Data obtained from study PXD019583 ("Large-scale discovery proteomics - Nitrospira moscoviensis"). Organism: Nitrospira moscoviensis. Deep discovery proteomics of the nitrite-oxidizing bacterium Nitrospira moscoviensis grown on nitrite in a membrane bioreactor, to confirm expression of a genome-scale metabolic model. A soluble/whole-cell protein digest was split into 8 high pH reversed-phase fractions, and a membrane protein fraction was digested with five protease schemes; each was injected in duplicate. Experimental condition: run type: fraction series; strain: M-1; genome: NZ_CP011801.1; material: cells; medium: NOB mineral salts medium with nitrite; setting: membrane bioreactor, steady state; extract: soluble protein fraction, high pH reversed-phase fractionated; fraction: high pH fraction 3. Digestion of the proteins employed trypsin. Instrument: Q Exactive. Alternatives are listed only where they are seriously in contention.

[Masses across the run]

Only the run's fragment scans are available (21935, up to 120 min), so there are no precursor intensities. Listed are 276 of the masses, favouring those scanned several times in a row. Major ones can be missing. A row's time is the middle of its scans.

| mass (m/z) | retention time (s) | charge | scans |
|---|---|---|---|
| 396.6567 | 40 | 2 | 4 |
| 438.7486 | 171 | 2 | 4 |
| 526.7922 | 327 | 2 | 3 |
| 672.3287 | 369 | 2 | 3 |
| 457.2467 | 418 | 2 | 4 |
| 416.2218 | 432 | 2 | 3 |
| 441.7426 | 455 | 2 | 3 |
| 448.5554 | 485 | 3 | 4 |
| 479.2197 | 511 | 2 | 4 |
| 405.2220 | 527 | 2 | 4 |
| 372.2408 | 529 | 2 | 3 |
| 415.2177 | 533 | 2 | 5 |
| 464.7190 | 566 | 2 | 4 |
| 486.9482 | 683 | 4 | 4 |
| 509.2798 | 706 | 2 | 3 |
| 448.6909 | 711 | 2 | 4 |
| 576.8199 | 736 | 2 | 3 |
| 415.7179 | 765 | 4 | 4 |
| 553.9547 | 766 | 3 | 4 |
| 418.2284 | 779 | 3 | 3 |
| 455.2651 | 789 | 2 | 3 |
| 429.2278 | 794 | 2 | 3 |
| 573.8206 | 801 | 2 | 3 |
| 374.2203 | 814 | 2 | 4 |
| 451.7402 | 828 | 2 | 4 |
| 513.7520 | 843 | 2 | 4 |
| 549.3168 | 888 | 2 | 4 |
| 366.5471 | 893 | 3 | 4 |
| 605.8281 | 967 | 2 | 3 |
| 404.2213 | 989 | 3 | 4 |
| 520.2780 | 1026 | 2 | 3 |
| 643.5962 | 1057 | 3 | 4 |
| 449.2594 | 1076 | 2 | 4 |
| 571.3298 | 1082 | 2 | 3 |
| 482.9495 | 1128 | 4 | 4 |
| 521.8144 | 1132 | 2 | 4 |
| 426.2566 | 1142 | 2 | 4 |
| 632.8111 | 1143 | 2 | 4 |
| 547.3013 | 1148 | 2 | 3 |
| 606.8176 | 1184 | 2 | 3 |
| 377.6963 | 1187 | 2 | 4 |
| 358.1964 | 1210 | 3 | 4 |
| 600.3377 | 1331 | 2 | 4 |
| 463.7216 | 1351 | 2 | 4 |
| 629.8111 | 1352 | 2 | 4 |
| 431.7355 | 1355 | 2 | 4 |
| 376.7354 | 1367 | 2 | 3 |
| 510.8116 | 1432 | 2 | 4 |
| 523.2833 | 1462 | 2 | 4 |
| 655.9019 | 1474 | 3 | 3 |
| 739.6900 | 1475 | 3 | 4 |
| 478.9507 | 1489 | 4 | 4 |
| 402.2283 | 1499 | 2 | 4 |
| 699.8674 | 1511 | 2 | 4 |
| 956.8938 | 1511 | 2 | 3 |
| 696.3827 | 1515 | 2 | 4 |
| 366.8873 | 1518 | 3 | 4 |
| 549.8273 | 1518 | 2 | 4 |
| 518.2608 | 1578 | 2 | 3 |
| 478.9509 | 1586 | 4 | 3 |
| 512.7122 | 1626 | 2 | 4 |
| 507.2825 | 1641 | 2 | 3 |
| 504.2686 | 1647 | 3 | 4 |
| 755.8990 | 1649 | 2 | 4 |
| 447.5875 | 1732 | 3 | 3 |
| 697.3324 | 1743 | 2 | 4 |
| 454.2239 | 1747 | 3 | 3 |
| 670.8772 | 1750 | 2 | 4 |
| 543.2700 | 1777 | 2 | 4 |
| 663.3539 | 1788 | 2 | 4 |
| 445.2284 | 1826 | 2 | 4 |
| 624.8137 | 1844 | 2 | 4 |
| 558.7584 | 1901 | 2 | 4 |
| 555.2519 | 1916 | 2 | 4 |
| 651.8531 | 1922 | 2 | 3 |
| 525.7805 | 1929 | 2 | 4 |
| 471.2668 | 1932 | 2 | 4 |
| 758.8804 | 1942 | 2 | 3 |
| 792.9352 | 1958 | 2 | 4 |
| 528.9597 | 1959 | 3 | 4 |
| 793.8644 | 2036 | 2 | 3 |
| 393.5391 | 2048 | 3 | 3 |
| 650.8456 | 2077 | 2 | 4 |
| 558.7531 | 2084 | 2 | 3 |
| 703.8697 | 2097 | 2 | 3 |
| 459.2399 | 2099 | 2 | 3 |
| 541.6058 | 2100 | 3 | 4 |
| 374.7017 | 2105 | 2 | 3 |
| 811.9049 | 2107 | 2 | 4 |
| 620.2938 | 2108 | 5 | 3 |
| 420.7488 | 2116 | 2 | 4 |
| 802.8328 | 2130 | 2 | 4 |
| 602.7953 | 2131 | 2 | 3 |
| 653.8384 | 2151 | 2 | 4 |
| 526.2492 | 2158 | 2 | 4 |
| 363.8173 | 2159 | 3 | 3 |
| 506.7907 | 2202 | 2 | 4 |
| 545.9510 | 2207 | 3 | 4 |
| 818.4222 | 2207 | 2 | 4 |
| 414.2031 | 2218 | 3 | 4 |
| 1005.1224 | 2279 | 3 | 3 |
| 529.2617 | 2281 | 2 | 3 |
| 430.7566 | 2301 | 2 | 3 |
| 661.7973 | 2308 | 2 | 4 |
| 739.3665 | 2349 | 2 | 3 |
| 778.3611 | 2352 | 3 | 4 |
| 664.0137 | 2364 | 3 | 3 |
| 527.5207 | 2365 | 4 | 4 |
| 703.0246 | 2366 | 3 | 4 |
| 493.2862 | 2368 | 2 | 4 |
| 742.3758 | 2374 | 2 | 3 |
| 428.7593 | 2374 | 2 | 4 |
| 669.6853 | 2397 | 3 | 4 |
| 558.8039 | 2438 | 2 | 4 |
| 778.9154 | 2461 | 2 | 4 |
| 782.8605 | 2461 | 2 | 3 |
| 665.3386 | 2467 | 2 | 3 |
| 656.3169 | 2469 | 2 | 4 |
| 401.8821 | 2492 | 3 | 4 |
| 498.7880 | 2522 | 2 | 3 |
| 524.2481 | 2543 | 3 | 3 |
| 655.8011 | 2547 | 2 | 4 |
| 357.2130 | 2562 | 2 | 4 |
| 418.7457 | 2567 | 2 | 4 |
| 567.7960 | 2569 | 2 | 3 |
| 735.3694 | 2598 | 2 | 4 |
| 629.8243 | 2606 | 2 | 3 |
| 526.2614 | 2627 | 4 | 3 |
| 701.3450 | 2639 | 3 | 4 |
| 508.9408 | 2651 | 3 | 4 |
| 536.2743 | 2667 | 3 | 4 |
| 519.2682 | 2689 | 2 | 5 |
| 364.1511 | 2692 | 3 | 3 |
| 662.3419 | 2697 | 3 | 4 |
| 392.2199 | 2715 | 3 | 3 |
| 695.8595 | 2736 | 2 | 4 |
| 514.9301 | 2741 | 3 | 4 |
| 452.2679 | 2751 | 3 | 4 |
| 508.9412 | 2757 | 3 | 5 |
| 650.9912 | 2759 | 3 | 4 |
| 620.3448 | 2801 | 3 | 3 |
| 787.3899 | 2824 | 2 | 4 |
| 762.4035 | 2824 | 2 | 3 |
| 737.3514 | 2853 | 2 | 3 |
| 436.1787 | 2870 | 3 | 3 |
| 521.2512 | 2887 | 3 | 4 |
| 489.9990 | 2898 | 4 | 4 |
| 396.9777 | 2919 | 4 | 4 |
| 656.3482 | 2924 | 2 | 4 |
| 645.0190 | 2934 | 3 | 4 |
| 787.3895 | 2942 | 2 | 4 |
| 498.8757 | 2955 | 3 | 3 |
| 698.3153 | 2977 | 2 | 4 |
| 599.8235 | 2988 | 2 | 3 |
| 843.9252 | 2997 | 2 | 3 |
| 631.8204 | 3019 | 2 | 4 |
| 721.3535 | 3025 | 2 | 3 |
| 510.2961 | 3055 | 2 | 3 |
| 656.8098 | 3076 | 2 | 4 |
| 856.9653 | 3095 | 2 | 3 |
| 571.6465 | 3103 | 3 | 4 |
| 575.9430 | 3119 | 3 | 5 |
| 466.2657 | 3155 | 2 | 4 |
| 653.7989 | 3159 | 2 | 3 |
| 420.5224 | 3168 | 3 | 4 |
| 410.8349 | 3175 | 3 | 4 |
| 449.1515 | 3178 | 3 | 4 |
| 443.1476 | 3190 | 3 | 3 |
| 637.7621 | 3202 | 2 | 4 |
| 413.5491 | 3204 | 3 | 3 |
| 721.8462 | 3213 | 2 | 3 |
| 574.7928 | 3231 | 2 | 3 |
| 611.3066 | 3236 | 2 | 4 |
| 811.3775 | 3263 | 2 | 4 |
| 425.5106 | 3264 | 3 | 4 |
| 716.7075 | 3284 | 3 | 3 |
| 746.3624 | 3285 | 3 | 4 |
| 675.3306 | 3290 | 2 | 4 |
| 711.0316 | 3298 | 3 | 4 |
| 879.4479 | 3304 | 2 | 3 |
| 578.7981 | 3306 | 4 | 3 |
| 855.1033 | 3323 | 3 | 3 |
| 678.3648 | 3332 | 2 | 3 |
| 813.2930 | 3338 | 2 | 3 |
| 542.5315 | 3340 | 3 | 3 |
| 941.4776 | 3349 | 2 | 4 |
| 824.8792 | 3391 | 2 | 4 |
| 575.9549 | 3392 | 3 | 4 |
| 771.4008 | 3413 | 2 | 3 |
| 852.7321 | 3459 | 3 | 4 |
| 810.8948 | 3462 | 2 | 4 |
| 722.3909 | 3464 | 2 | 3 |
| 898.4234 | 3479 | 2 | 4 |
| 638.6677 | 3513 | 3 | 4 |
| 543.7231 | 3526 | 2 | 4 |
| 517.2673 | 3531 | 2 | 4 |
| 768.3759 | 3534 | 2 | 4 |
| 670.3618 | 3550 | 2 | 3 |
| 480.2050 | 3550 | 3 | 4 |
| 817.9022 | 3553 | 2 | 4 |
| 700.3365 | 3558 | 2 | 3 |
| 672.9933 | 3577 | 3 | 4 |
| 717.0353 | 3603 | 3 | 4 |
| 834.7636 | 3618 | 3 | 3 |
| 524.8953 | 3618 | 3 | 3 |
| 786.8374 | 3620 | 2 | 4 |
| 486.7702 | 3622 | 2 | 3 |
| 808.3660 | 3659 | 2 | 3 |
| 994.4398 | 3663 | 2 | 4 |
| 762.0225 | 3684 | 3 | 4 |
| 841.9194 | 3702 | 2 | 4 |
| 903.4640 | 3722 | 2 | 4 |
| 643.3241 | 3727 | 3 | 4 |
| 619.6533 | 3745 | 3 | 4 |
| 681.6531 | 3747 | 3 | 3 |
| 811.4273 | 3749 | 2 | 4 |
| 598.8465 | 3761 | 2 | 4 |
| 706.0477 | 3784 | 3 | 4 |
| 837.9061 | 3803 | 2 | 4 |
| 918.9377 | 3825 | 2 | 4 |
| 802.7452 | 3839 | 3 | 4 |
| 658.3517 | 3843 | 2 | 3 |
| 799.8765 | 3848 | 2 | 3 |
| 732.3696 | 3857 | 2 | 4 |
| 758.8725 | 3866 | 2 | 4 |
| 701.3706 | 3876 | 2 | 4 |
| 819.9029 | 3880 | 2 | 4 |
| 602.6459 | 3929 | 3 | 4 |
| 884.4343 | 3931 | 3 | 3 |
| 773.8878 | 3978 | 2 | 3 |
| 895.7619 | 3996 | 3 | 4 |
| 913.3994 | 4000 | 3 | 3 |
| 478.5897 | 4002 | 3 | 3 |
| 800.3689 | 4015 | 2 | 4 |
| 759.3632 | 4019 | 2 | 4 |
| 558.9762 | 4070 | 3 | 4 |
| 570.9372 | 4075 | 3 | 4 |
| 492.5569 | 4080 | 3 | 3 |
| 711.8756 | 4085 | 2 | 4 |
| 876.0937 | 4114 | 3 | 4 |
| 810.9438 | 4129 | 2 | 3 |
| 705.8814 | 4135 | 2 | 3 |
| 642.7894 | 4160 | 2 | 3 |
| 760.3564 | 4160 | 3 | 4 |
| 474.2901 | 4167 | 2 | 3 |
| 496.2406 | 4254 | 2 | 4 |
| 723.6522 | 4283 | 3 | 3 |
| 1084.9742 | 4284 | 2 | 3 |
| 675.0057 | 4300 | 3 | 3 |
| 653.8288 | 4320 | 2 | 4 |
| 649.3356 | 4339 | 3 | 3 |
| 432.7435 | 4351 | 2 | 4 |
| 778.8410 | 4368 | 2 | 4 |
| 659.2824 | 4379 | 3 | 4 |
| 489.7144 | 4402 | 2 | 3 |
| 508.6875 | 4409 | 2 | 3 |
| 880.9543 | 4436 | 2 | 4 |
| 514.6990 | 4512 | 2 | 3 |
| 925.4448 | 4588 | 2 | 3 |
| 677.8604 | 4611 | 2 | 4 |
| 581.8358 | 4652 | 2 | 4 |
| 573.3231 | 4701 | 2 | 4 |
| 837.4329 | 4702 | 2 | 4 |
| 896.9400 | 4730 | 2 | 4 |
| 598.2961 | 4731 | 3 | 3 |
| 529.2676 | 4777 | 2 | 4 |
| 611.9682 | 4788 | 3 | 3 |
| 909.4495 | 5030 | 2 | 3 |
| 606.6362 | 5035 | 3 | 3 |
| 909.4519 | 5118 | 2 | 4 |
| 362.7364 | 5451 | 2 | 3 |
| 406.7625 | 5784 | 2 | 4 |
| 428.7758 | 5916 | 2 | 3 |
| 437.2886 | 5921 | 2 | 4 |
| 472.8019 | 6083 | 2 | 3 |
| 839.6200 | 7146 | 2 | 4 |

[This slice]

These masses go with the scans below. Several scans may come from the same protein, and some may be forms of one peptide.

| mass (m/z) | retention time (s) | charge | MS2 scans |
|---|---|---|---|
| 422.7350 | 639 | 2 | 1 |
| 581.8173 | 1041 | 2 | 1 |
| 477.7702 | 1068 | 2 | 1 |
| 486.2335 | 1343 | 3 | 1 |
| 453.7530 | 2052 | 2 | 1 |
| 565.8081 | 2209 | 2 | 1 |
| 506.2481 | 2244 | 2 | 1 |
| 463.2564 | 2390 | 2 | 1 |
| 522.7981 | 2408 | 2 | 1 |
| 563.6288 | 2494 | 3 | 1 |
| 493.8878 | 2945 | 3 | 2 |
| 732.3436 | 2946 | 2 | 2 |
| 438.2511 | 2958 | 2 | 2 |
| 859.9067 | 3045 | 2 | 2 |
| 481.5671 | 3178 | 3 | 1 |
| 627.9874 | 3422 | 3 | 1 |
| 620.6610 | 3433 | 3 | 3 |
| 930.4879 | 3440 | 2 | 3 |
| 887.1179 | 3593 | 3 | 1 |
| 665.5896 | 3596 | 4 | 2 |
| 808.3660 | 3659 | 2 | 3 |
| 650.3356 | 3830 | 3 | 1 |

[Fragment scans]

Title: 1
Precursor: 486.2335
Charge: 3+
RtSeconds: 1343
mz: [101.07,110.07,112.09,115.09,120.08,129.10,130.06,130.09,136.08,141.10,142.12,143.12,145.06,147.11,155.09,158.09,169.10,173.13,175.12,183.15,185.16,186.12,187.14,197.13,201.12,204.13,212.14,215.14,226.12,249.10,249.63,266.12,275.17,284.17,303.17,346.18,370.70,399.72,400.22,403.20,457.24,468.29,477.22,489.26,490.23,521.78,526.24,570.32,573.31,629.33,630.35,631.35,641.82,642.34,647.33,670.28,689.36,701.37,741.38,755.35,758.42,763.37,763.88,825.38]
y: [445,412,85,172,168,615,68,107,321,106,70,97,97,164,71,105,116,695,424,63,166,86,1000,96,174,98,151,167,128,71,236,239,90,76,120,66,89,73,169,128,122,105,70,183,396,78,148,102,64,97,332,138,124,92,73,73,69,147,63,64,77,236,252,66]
Match: HQPYVGDSAFAHK [probable]
Identified fragments: {"147.11": "y1", "284.17": "y2", "573.31": "y5", "266.12": "b2", "526.24": "b4", "129.10": "y1-H2O", "130.09": "y1-NH3", "642.34": "y6-H2O", "249.10": "b2-NH3", "101.07": "imm(Q)", "110.07": "imm(H)", "120.08": "imm(F)", "136.08": "imm(Y)"}
Likely co-fragmented peptide: KQAEIQLGTPASSK/3 at m/z 486.60, with b4 457.24, y5 489.26, b5 570.32, y7 647.33

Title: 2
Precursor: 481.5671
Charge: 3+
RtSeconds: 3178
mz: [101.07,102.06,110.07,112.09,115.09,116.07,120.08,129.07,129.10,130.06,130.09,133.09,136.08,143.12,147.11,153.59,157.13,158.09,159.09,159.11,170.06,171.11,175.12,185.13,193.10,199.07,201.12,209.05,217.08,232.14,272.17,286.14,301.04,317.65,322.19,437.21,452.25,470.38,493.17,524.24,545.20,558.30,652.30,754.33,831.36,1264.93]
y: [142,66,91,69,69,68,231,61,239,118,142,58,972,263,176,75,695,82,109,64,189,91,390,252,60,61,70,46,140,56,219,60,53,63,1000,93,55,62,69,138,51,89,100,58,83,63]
Match: AIAVDTGYQSN[Deamidated]FR [secure]
Identified fragments: {"175.12": "y1", "322.19": "y2", "437.21": "y3", "524.24": "y4", "652.30": "y5", "185.13": "b2", "158.09": "y1-NH3", "317.65": "y5-H2O^2+", "452.25": "b5-H2O", "157.13": "a2", "143.12": "internal AV-CO", "171.11": "internal AV", "199.07": "internal DT-H2O", "217.08": "internal DT", "286.14": "internal AVD", "101.07": "imm(Q)", "112.09": "imm(R-NH3)", "120.08": "imm(F)", "136.08": "imm(Y)"}

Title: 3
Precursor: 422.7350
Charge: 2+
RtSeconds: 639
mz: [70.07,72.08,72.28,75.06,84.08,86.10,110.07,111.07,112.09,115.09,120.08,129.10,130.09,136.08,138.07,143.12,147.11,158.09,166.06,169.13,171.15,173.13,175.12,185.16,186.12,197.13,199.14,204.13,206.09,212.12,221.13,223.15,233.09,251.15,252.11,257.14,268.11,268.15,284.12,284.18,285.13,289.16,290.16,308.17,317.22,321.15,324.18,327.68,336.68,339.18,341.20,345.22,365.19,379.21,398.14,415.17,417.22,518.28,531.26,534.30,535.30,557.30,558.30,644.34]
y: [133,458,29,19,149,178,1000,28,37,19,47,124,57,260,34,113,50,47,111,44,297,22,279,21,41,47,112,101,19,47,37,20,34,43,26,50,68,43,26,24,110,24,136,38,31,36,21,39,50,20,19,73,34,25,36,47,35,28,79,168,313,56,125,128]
Match: YNHLIGK [secure]
Identified fragments: {"147.11": "y1", "204.13": "y2", "317.22": "y3", "284.18": "y5^2+", "341.20": "y6^2+", "415.17": "b3", "129.10": "y1-H2O", "130.09": "y1-NH3", "186.12": "y2-H2O", "398.14": "b3-NH3", "365.19": "internal NHL", "84.08": "imm(K-NH3)", "86.10": "imm(L/I)", "110.07": "imm(H)", "136.08": "imm(Y)"}

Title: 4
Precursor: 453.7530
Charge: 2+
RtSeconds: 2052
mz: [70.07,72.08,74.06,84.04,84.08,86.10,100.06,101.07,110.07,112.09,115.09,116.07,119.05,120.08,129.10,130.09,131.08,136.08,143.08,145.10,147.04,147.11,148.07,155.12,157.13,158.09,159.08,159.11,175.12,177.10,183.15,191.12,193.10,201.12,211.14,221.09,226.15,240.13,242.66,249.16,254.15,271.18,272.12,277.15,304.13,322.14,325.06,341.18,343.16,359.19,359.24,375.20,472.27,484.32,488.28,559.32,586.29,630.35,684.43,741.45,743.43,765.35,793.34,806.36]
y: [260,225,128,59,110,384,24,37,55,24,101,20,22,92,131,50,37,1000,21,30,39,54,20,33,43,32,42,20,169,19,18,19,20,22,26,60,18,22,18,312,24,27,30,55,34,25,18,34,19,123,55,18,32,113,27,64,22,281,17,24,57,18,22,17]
Match: YLAAEALR [secure]
Identified fragments: {"175.12": "y1", "359.24": "y3", "488.28": "y4", "559.32": "y5", "630.35": "y6", "743.43": "y7", "277.15": "b2", "158.09": "y1-NH3", "271.18": "y2-NH3", "249.16": "a2", "115.09": "internal AA-CO", "143.08": "internal AA", "272.12": "internal AAE", "343.16": "internal AAEA", "84.04": "imm(E-H2O)", "86.10": "imm(L/I)", "112.09": "imm(R-NH3)", "136.08": "imm(Y)"}

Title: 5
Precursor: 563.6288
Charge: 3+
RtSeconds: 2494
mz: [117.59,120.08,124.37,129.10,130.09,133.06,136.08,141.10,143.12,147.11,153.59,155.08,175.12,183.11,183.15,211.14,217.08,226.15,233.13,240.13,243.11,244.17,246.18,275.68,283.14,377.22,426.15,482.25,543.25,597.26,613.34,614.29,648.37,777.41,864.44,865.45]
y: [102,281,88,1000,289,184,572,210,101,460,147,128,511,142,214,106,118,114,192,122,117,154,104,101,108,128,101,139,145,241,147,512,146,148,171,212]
Match: KQDNGAPLSEATVMVK isolated at M+1 [secure]
Identified fragments: {"147.11": "y1", "246.18": "y2", "377.22": "y3", "648.37": "y6", "777.41": "y7", "864.44": "y8", "543.25": "b5", "614.29": "b6", "129.10": "y1-H2O", "130.09": "y1-NH3", "240.13": "b2-NH3", "120.08": "b2-H2O^2+", "597.26": "b6-NH3", "243.11": "internal NGA", "865.45": "y8 M+1"}

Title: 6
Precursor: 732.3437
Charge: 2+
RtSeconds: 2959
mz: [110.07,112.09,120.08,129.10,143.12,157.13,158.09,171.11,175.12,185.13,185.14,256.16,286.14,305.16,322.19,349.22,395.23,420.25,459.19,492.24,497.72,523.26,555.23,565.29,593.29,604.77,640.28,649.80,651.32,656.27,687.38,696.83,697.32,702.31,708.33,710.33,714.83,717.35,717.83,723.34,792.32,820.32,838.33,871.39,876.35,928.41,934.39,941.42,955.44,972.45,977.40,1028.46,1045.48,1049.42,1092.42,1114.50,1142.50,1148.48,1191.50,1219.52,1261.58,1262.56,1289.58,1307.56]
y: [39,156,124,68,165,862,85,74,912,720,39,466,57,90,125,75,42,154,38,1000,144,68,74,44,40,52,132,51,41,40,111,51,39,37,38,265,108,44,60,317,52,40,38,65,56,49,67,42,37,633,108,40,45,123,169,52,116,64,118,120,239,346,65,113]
Against scan 2, the neutral mass is about 20.99 Da heavier. Shared peaks include that scan's b2, y1 and y2.
Match: AIAVDTGYQSNFR and a sodium ion in place of a proton (+21.982 Da), position not fixed by the fragments [probable]
Identified fragments: {"175.12": "y1", "322.19": "y2", "523.26": "y4", "651.32": "y5", "871.39": "y7", "972.45": "y8", "555.23": "y9^2+", "604.77": "y10^2+", "640.28": "y11^2+", "696.83": "y12^2+", "185.13": "b2", "256.16": "b3", "492.24": "b5", "593.29": "b6", "941.42": "b9", "1028.46": "b10", "1142.50": "b11", "1289.58": "b12", "158.09": "y1-NH3", "305.16": "y2-NH3", "955.44": "y8-NH3", "1092.42": "y9-NH3", "1191.50": "y10-NH3", "157.13": "a2", "565.29": "a6", "1114.50": "a11", "1261.58": "a12", "723.34": "precursor-H2O^2+", "143.12": "internal AV-CO", "171.11": "internal AV", "112.09": "imm(R-NH3)", "120.08": "imm(F)"}

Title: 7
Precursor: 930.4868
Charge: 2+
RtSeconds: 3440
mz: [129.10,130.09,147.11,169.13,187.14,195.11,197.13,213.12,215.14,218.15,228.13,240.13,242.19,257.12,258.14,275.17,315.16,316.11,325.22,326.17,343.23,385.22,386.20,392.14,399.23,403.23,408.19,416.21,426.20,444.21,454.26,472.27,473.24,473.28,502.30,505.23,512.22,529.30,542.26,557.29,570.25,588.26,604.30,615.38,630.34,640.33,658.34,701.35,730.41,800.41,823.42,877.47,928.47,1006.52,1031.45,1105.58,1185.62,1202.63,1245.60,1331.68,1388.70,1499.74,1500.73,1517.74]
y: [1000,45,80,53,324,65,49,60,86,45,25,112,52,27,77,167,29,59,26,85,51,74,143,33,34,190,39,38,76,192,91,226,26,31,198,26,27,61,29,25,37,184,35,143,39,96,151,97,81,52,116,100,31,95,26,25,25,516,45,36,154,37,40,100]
Match: TLKEGEPVEFDIVQGAK [secure]
Identified fragments: {"147.11": "y1", "218.15": "y2", "275.17": "y3", "403.23": "y4", "502.30": "y5", "615.38": "y6", "730.41": "y7", "877.47": "y8", "1006.52": "y9", "1105.58": "y10", "1202.63": "y11", "1331.68": "y12", "1388.70": "y13", "1517.74": "y14", "823.42": "y15^2+", "215.14": "b2", "343.23": "b3", "472.27": "b4", "529.30": "b5", "658.34": "b6", "1245.60": "b11", "129.10": "y1-H2O", "130.09": "y1-NH3", "258.14": "y3-NH3", "385.22": "y4-H2O", "386.20": "y4-NH3", "1185.62": "y11-NH3", "1499.74": "y14-H2O", "197.13": "b2-H2O", "325.22": "b3-H2O", "454.26": "b4-H2O", "640.33": "b6-H2O", "187.14": "a2", "630.34": "a6", "228.13": "internal VQ", "242.19": "internal LK", "257.12": "internal QGA", "315.16": "internal KEG", "316.11": "internal EGE", "326.17": "internal EPV", "392.14": "internal EFD", "444.21": "internal KEGE", "473.24": "internal PVEF", "505.23": "internal EFDI", "588.26": "internal PVEFD", "701.35": "internal PVEFDI", "1500.73": "y14-H2O M+1"}

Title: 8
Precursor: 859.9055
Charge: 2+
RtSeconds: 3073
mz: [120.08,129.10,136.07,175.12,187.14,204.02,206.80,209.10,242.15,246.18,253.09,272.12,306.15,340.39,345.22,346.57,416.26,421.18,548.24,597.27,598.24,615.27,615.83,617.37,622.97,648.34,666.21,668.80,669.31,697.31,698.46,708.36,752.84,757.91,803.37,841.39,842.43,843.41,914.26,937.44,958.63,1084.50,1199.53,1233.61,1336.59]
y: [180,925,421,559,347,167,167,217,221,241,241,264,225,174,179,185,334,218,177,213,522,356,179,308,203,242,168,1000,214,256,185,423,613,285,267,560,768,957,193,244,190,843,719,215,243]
Match: ITPAHDFNDYEAGLR [secure]
Identified fragments: {"175.12": "y1", "345.22": "y3", "416.26": "y4", "708.36": "y6", "937.44": "y8", "1084.50": "y9", "1199.53": "y10", "1336.59": "y11", "668.80": "y11^2+", "752.84": "y13^2+", "803.37": "y14^2+", "187.14": "a2", "209.10": "internal AH", "242.15": "internal AGL", "253.09": "internal HD", "306.15": "internal PAH", "421.18": "internal PAHD", "120.08": "imm(F)", "136.07": "imm(Y)"}

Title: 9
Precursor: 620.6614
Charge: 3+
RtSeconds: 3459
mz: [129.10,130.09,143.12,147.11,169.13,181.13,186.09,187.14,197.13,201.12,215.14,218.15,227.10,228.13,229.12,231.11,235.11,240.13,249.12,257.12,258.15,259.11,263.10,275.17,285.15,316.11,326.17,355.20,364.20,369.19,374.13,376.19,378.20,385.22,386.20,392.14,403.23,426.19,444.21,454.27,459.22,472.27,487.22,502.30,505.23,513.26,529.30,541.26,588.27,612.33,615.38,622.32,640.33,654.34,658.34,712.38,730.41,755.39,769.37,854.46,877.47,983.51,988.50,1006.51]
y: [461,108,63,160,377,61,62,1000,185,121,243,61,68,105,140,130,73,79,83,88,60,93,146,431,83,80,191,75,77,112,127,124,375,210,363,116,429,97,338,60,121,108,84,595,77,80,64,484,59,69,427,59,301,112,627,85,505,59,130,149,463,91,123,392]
Same neutral mass as scan 7, at another charge and at about the same time. Shared peaks include scan 7's y2, y3, y4, y5, y6, y7, y8 and y9.
Match: TLKEGEPVEFDIVQGAK [secure]
Identified fragments: {"147.11": "y1", "218.15": "y2", "275.17": "y3", "403.23": "y4", "502.30": "y5", "615.38": "y6", "730.41": "y7", "877.47": "y8", "1006.51": "y9", "215.14": "b2", "472.27": "b4", "529.30": "b5", "658.34": "b6", "755.39": "b7", "378.20": "b7^2+", "854.46": "b8", "983.51": "b9", "129.10": "y1-H2O", "130.09": "y1-NH3", "201.12": "y2-NH3", "258.15": "y3-NH3", "385.22": "y4-H2O", "386.20": "y4-NH3", "988.50": "y9-H2O", "197.13": "b2-H2O", "454.27": "b4-H2O", "640.33": "b6-H2O", "369.19": "b7-H2O^2+", "187.14": "a2", "186.09": "internal QG", "227.10": "internal EP", "228.13": "internal VQ", "229.12": "internal VE", "235.11": "internal FD-CO", "257.12": "internal QGA", "263.10": "internal FD", "285.15": "internal VQG", "316.11": "internal EGE", "326.17": "internal EPV", "374.13": "internal EFD-H2O", "376.19": "internal VEF", "392.14": "internal EFD", "444.21": "internal KEGE", "505.23": "internal EFDI", "588.27": "internal PVEFD"}

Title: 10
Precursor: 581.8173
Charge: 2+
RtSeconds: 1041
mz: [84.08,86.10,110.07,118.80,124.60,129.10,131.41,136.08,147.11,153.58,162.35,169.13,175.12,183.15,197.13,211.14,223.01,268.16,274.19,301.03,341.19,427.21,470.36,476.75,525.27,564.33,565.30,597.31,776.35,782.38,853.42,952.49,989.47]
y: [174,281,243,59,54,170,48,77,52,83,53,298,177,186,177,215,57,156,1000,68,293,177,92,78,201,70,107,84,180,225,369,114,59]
Match: IPVAGQHADVR [secure]
Identified fragments: {"175.12": "y1", "274.19": "y2", "597.31": "y5", "782.38": "y7", "853.42": "y8", "427.21": "y8^2+", "952.49": "y9", "476.75": "y9^2+", "525.27": "y10^2+", "211.14": "b2", "183.15": "a2", "169.13": "internal PV-CO", "197.13": "internal PV", "268.16": "internal PVA", "86.10": "imm(L/I)", "110.07": "imm(H)"}

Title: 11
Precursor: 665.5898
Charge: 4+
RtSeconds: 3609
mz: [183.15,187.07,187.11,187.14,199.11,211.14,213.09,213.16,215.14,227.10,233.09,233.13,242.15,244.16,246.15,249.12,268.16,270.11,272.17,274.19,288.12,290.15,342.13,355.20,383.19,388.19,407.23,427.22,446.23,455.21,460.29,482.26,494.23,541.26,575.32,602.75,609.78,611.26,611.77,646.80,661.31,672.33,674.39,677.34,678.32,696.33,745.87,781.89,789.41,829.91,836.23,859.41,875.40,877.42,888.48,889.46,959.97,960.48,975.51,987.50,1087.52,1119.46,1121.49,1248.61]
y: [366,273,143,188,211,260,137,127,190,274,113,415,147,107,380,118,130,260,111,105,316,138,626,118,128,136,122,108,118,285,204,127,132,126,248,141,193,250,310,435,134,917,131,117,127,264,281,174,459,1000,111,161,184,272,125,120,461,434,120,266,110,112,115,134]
Match: GETIVLQPYPAVVPDRHDPEAEAR [probable]
Identified fragments: {"246.15": "y2", "446.23": "y4", "672.33": "y6", "646.80": "y11^2+", "696.33": "y12^2+", "745.87": "y13^2+", "829.91": "y15^2+", "959.97": "y17^2+", "187.07": "b2", "288.12": "b3", "270.11": "b3-H2O", "383.19": "b4-H2O", "482.26": "b5-H2O", "268.16": "internal PAV", "342.13": "internal DPE"}
Likely co-fragmented peptide: INHEPSPLESVDVDSVVR/3 at m/z 664.67, with y2 274.19, y4 460.29, b4 494.23, y5 575.32, b6 678.32, y7 789.41, y8 888.48, y9 975.51

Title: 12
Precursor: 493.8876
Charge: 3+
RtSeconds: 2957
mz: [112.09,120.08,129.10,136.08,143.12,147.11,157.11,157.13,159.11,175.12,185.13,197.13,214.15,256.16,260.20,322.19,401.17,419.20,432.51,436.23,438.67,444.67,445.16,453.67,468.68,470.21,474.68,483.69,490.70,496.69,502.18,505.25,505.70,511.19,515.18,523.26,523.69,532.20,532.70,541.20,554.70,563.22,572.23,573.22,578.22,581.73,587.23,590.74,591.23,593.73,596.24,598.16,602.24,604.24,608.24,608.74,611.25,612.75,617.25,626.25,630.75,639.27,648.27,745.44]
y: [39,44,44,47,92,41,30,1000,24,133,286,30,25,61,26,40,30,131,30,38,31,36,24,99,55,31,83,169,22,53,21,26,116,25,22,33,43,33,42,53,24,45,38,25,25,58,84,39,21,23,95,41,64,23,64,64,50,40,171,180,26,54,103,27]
Against scan 6, this peptide measures about 15.97 Da heavier. Recurring here: scan 6's b2, b3, y1, y2 and y4. Shifted by that mass, divided by the ion's charge: scan 6's y9^2+ to 563.22, y10^2+ to 612.75, y11^2+ to 648.27.
Match: AIAVDTGYQSNFR with a calcium ion in place of two protons (+37.947 Da); the site is not settled [probable]
Identified fragments: {"175.12": "y1", "322.19": "y2", "436.23": "y3", "523.26": "y4", "563.22": "y9^2+", "612.75": "y10^2+", "648.27": "y11^2+", "432.51": "y11^3+", "185.13": "b2", "256.16": "b3", "157.11": "y1-H2O", "419.20": "y3-NH3", "505.25": "y4-H2O", "554.70": "y9-NH3^2+", "604.24": "y10-NH3^2+", "639.27": "y11-H2O^2+", "157.13": "a2", "112.09": "imm(R-NH3)", "120.08": "imm(F)", "136.08": "imm(Y)"}

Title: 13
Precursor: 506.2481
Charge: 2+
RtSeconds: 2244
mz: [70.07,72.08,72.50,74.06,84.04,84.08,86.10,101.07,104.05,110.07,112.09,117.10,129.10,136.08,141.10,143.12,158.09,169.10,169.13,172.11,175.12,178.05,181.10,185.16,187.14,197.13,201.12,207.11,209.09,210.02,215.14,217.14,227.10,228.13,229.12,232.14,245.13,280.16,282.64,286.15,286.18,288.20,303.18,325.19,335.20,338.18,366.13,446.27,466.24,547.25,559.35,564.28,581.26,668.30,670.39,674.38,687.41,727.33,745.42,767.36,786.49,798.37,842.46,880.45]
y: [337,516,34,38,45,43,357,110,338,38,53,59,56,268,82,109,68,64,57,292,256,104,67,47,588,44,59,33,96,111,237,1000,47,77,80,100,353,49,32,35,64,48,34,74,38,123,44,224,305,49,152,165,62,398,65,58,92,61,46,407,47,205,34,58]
Match: MLVSDYAGR [secure]
Identified fragments: {"175.12": "y1", "232.14": "y2", "303.18": "y3", "466.24": "y4", "581.26": "y5", "668.30": "y6", "767.36": "y7", "880.45": "y8", "245.13": "b2", "158.09": "y1-NH3", "286.15": "y3-NH3", "217.14": "a2", "366.13": "internal SDY", "72.08": "imm(V)", "86.10": "imm(L/I)", "104.05": "imm(M)", "112.09": "imm(R-NH3)", "136.08": "imm(Y)"}

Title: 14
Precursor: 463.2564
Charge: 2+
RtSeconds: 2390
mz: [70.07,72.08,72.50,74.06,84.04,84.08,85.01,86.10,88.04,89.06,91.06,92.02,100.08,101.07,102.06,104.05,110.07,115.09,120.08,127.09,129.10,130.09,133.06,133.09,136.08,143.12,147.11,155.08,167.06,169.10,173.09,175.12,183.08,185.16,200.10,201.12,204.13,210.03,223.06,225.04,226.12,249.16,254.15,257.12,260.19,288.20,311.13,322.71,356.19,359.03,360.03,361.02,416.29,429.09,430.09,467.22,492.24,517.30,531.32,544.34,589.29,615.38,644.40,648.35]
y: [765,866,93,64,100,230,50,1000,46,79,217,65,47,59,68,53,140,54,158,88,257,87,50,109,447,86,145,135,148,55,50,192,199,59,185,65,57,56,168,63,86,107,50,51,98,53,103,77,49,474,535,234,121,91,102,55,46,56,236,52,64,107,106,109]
Match: [Formyl]-GPQAANVLK [uncertain]
Identified fragments: {"147.11": "y1", "260.19": "y2", "544.34": "y5", "615.38": "y6", "183.08": "b2", "311.13": "b3", "129.10": "y1-H2O", "130.09": "y1-NH3", "155.08": "a2", "257.12": "internal AAN", "356.19": "internal AANV", "70.07": "imm(P)", "72.08": "imm(V)", "84.04": "imm(Q-NH3)", "84.08": "imm(K-NH3)", "86.10": "imm(L/I)", "101.07": "imm(Q)"}

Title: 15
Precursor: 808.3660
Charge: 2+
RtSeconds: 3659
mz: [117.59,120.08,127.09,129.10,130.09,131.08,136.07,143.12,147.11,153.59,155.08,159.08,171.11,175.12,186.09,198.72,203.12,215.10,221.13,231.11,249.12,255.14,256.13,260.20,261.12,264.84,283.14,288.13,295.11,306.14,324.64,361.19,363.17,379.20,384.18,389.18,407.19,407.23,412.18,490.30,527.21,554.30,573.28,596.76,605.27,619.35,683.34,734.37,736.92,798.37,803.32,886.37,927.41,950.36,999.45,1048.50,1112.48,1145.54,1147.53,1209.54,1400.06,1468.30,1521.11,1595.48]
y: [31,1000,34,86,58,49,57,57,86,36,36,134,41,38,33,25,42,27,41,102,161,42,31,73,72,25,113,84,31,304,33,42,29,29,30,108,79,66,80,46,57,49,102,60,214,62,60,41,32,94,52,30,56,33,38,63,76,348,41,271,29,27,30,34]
Match: TGFTPGQEN[Deamidated]EFM[Oxidation]IK [secure]
Identified fragments: {"147.11": "y1", "260.20": "y2", "407.23": "y3", "554.30": "y4", "683.34": "y5", "798.37": "y6", "927.41": "y7", "1112.48": "y9", "1209.54": "y10", "605.27": "y10^2+", "159.08": "b2", "306.14": "b3", "407.19": "b4", "129.10": "y1-H2O", "130.09": "y1-NH3", "490.30": "y4-CH4SO", "734.37": "y6-CH4SO", "1145.54": "y10-CH4SO", "573.28": "y10-CH4SO^2+", "596.76": "y10-NH3^2+", "288.13": "b3-H2O", "389.18": "b4-H2O", "131.08": "a2", "379.20": "a4", "127.09": "internal PG-CO", "155.08": "internal PG", "221.13": "internal FT-CO", "231.11": "internal FT-H2O", "249.12": "internal FT", "256.13": "internal TPG", "283.14": "internal PGQ", "295.11": "internal FM[Oxidation]", "412.18": "internal PGQE", "527.21": "internal PGQEN[Deamidated]", "120.08": "imm(F)"}

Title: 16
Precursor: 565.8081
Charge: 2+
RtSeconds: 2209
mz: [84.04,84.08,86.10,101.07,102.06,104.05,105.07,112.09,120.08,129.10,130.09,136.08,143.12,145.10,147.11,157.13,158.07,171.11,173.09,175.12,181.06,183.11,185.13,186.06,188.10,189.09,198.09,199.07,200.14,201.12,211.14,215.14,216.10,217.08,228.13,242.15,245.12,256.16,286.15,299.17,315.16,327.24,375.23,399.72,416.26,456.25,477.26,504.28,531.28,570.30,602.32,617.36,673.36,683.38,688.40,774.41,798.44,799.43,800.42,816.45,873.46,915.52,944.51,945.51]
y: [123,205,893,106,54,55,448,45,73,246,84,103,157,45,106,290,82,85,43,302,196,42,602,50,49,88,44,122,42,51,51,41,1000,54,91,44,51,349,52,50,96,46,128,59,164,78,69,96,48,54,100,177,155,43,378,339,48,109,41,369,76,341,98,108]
Match: SQVQALELSR [secure]
Identified fragments: {"175.12": "y1", "375.23": "y3", "504.28": "y4", "617.36": "y5", "688.40": "y6", "816.45": "y7", "915.52": "y8", "216.10": "b2", "315.16": "b3", "245.12": "y2-NH3", "798.44": "y7-H2O", "799.43": "y7-NH3", "399.72": "y7-H2O^2+", "198.09": "b2-H2O", "199.07": "b2-NH3", "188.10": "a2", "183.11": "internal LS-H2O", "200.14": "internal QV-CO", "201.12": "internal LS", "228.13": "internal QV", "299.17": "internal VQA", "84.04": "imm(E-H2O)", "86.10": "imm(L/I)", "101.07": "imm(Q)", "102.06": "imm(E)", "112.09": "imm(R-NH3)"}
Likely co-fragmented peptide: IAAVTAADIQR/2 at m/z 564.82, with b2 185.13, b3 256.16, y3 416.26, y5 602.32, y6 673.36, y7 774.41, y9 944.51

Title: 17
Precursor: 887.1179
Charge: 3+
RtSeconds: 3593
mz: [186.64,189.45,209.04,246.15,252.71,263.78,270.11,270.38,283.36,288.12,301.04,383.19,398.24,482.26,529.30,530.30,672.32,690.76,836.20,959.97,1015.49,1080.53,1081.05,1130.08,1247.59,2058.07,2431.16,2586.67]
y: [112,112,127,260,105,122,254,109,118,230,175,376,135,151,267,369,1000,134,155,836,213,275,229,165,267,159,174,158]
Same neutral mass as scan 11, at another charge and at about the same time. The peaks in common include scan 11's b3, y2, y6 and y17^2+.
Match: GETIVLQPYPAVVPDRHDPEAEAR [probable]
Identified fragments: {"246.15": "y2", "672.32": "y6", "1080.53": "y9", "959.97": "y17^2+", "1130.08": "y20^2+", "288.12": "b3", "1015.49": "y18-NH3^2+", "270.11": "b3-H2O", "383.19": "b4-H2O", "482.26": "b5-H2O"}

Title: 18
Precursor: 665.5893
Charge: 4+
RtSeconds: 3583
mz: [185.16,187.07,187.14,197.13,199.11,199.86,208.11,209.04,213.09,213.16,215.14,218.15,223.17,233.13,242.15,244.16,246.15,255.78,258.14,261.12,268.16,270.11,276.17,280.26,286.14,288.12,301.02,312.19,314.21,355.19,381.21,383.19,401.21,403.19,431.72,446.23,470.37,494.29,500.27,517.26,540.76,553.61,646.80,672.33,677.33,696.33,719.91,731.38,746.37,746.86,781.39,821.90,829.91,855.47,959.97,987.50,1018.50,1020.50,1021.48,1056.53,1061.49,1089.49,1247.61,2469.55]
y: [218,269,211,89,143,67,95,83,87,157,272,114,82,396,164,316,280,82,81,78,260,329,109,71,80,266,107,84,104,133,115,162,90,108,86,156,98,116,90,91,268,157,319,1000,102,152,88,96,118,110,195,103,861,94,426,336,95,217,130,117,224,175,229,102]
The same precursor as scan 11 and at about the same time. Shared peaks include scan 11's b3, y2, y4, y6, y11^2+, y12^2+, y15^2+ and y17^2+.
Match: GETIVLQPYPAVVPDRHDPEAEAR [secure]
Identified fragments: {"246.15": "y2", "446.23": "y4", "672.33": "y6", "540.76": "y9^2+", "646.80": "y11^2+", "696.33": "y12^2+", "781.39": "y14^2+", "829.91": "y15^2+", "553.61": "y15^3+", "959.97": "y17^2+", "187.07": "b2", "288.12": "b3", "401.21": "b4", "500.27": "b5", "270.11": "b3-H2O", "383.19": "b4-H2O", "185.16": "internal IV-CO", "187.14": "internal TI-CO", "197.13": "internal VP", "213.09": "internal PD", "213.16": "internal IV", "215.14": "internal TI", "233.13": "internal PY-CO", "242.15": "internal LQ", "261.12": "internal PY", "268.16": "internal PAV", "314.21": "internal TIV"}

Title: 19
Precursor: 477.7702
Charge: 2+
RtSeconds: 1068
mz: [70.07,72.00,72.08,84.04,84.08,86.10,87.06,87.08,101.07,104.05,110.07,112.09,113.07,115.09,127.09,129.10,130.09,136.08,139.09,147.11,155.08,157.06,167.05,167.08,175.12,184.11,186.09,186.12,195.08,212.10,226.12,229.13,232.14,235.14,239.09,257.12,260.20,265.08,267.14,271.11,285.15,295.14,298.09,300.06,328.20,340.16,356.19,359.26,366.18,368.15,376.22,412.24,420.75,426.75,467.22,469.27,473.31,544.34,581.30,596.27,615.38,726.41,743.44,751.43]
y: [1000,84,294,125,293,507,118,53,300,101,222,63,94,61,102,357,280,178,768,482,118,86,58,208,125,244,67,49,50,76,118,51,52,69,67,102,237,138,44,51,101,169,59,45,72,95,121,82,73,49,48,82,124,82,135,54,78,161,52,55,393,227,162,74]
Match: [Carbamidomethyl]-GPQAANVLK [probable]
Identified fragments: {"147.11": "y1", "260.20": "y2", "359.26": "y3", "473.31": "y4", "544.34": "y5", "615.38": "y6", "743.44": "y7", "420.75": "y8^2+", "212.10": "b2", "340.16": "b3", "596.27": "b6", "129.10": "y1-H2O", "130.09": "y1-NH3", "726.41": "y7-NH3", "412.24": "y8-NH3^2+", "87.06": "a1", "184.11": "a2", "186.09": "internal AN", "226.12": "internal PQ", "257.12": "internal AAN", "285.15": "internal ANV", "356.19": "internal AANV", "581.30": "internal PQAANV", "70.07": "imm(P)", "72.08": "imm(V)", "84.04": "imm(Q-NH3)", "84.08": "imm(K-NH3)", "86.10": "imm(L/I)", "101.07": "imm(Q)"}

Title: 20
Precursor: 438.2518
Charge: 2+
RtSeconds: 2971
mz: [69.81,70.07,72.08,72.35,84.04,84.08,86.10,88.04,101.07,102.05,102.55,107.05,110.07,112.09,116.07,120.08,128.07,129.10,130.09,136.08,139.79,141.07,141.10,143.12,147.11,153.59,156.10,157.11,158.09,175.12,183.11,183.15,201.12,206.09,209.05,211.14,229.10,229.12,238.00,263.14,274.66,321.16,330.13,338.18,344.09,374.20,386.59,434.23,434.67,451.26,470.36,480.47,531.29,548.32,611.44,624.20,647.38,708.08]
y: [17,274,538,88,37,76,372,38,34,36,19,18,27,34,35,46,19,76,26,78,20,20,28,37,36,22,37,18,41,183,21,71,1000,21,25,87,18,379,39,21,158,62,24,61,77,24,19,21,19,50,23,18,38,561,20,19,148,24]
Match: DIVPLYR [secure]
Identified fragments: {"175.12": "y1", "338.18": "y2", "451.26": "y3", "548.32": "y4", "274.66": "y4^2+", "647.38": "y5", "229.12": "b2", "157.11": "y1-H2O", "158.09": "y1-NH3", "321.16": "y2-NH3", "434.23": "y3-NH3", "531.29": "y4-NH3", "88.04": "a1", "201.12": "a2", "183.15": "internal PL-CO", "211.14": "internal PL", "374.20": "internal PLY", "70.07": "imm(P)", "72.08": "imm(V)", "86.10": "imm(L/I)", "112.09": "imm(R-NH3)", "136.08": "imm(Y)"}

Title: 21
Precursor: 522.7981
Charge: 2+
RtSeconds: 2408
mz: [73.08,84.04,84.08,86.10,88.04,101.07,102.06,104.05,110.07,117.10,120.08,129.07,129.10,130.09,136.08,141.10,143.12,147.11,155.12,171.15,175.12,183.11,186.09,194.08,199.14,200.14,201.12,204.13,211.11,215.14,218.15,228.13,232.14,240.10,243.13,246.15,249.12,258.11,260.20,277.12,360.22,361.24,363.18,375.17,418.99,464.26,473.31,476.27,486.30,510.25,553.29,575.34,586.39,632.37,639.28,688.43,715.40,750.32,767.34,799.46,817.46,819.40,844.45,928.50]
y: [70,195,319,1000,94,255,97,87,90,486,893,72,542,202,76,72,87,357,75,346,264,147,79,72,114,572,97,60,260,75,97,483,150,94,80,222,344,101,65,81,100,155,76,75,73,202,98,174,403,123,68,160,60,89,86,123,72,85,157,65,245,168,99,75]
Match: VQELVDTLK [secure]
Identified fragments: {"147.11": "y1", "260.20": "y2", "361.24": "y3", "476.27": "y4", "575.34": "y5", "817.46": "y7", "228.13": "b2", "129.10": "y1-H2O", "130.09": "y1-NH3", "799.46": "y7-H2O", "928.50": "y8-NH3", "464.26": "y8-H2O^2+", "211.11": "b2-NH3", "200.14": "a2", "84.04": "imm(E-H2O)", "84.08": "imm(K-NH3)", "86.10": "imm(L/I)", "88.04": "imm(D)", "101.07": "imm(Q)", "102.06": "imm(E)"}

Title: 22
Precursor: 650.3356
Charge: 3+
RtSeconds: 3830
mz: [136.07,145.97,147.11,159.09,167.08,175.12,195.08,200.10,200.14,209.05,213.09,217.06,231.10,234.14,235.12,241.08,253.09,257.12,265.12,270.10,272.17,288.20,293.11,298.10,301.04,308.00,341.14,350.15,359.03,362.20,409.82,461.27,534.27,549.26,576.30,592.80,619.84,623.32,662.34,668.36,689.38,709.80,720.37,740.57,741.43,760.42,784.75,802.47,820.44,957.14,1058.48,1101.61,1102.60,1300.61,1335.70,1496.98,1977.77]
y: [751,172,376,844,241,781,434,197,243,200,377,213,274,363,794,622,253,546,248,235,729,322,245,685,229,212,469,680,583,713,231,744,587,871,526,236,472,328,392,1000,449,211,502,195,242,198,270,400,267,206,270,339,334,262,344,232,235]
Match: EEGAQVPHDLAIIDVGASK [secure]
Identified fragments: {"147.11": "y1", "234.14": "y2", "362.20": "y4", "461.27": "y5", "576.30": "y6", "689.38": "y7", "802.47": "y8", "1101.61": "y11", "619.84": "y12^2+", "1335.70": "y13", "668.36": "y13^2+", "241.08": "b2-H2O", "298.10": "b3-H2O", "1058.48": "b10-H2O", "231.10": "a2", "257.12": "internal GAQ", "350.15": "internal PHD"}

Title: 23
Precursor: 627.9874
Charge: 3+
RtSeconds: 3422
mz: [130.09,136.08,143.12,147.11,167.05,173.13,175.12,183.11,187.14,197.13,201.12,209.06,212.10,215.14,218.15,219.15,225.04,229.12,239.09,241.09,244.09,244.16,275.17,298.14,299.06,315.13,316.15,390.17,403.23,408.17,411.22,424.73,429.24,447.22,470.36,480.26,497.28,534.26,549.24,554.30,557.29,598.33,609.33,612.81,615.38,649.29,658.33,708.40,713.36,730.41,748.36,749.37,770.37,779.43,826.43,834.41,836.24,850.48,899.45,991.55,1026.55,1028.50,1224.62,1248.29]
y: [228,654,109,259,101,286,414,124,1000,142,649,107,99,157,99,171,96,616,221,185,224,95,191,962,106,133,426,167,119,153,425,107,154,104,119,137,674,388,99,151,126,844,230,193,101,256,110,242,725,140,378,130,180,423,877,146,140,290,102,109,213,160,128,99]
Relative to scan 9, this peptide measures about 21.98 Da heavier. The peaks in common include scan 9's b2, y1, y2, y3, y4, y6 and y7. Shifted by that mass: scan 9's y9 to 1028.50.
Match: TLKEGEPVEFDIVQGAK plus a sodium ion in place of a proton (+21.982 Da), site not determined [probable]
Identified fragments: {"147.11": "y1", "218.15": "y2", "275.17": "y3", "403.23": "y4", "615.38": "y6", "730.41": "y7", "1028.50": "y9", "1224.62": "y11", "612.81": "y11^2+", "770.37": "y14^2+", "834.41": "y15^2+", "215.14": "b2", "130.09": "y1-NH3", "201.12": "y2-NH3", "197.13": "b2-H2O", "187.14": "a2"}

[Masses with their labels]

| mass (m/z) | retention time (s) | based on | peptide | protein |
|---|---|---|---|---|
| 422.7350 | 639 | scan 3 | YNHLIGK | valS |
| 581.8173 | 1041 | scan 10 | IPVAGQHADVR | glgA |
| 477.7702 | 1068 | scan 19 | [Carbamidomethyl]-GPQAANVLK | cspE |
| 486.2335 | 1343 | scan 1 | HQPYVGDSAFAHK | Citramalate synthase (A0A0K2GIQ1) |
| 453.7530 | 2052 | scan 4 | YLAAEALR | HEAT repeat domain-containing protein (A0A0K2G975) |
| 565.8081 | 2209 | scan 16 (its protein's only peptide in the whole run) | SQVQALELSR | Putative Glycosyl transferase group 1 (A0A0K2GG46) (rests on one peptide) |
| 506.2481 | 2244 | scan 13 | MLVSDYAGR | Citramalate synthase (A0A0K2GIQ1) |
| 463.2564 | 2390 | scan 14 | [Formyl]-GPQAANVLK (uncertain) | cspE, if the peptide is right |
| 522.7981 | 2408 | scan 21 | VQELVDTLK | Citramalate synthase (A0A0K2GIQ1) |
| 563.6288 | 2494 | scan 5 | KQDNGAPLSEATVMVK isolated at M+1 | Citramalate synthase (A0A0K2GIQ1) |
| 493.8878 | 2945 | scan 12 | AIAVDTGYQSNFR with a calcium ion in place of two protons (+37.947 Da); the site is not settled | Putative Nitrite oxidoreductase, alpha subunit (A0A0K2GJY5) |
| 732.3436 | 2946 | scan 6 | AIAVDTGYQSNFR and a sodium ion in place of a proton (+21.982 Da), position not fixed by the fragments | Putative Nitrite oxidoreductase, alpha subunit (A0A0K2GJY5) |
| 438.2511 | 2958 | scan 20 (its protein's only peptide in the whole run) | DIVPLYR | Glycoside hydrolase, family 57 (A0A0K2GH10) (rests on one peptide) |
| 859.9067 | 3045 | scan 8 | ITPAHDFNDYEAGLR | valS |
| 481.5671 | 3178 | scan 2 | AIAVDTGYQSN[Deamidated]FR | Putative Nitrite oxidoreductase, alpha subunit (A0A0K2GJY5) |
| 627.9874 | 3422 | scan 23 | TLKEGEPVEFDIVQGAK, carrying a sodium ion in place of a proton (+21.982 Da) at an undetermined site | cspE |
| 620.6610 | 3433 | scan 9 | TLKEGEPVEFDIVQGAK | cspE |
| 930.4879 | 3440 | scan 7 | TLKEGEPVEFDIVQGAK | cspE |
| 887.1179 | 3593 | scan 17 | GETIVLQPYPAVVPDRHDPEAEAR | valS |
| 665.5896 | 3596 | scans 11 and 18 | GETIVLQPYPAVVPDRHDPEAEAR | valS |
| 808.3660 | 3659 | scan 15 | TGFTPGQEN[Deamidated]EFM[Oxidation]IK | Putative Nitrite oxidoreductase, alpha subunit (A0A0K2GJY5) |
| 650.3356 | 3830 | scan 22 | EEGAQVPHDLAIIDVGASK | GspL periplasmic domain-containing protein (A0A0K2GC50) |

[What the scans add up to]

- Scans 1, 5, 13 and 21: 4 peptides of Citramalate synthase (NITMOv2_4464, A0A0K2GIQ1). These scans cover residues 285-297, 326-334, 355-363 and 406-421 of its 520 residues.
- Scans 2, 6, 12 and 15: 2 peptides of Putative Nitrite oxidoreductase, alpha subunit (NITMOv2_4538, A0A0K2GJY5). These scans cover residues 1037-1049 and 1121-1134 of its 1145 residues.
- Scans 3, 8, 11, 17 and 18: 3 peptides of Valine--tRNA ligase (valS, A0A0K2GDE5). These scans cover residues 241-247, 278-292 and 732-755 of its 913 residues.
- Scans 7, 9, 19 and 23: 2 peptides of DNA-binding transcriptional repressor (cspE, A0A0K2GBE9). These scans cover residues 41-66 of its 72 residues. Scan 14 may belong here too.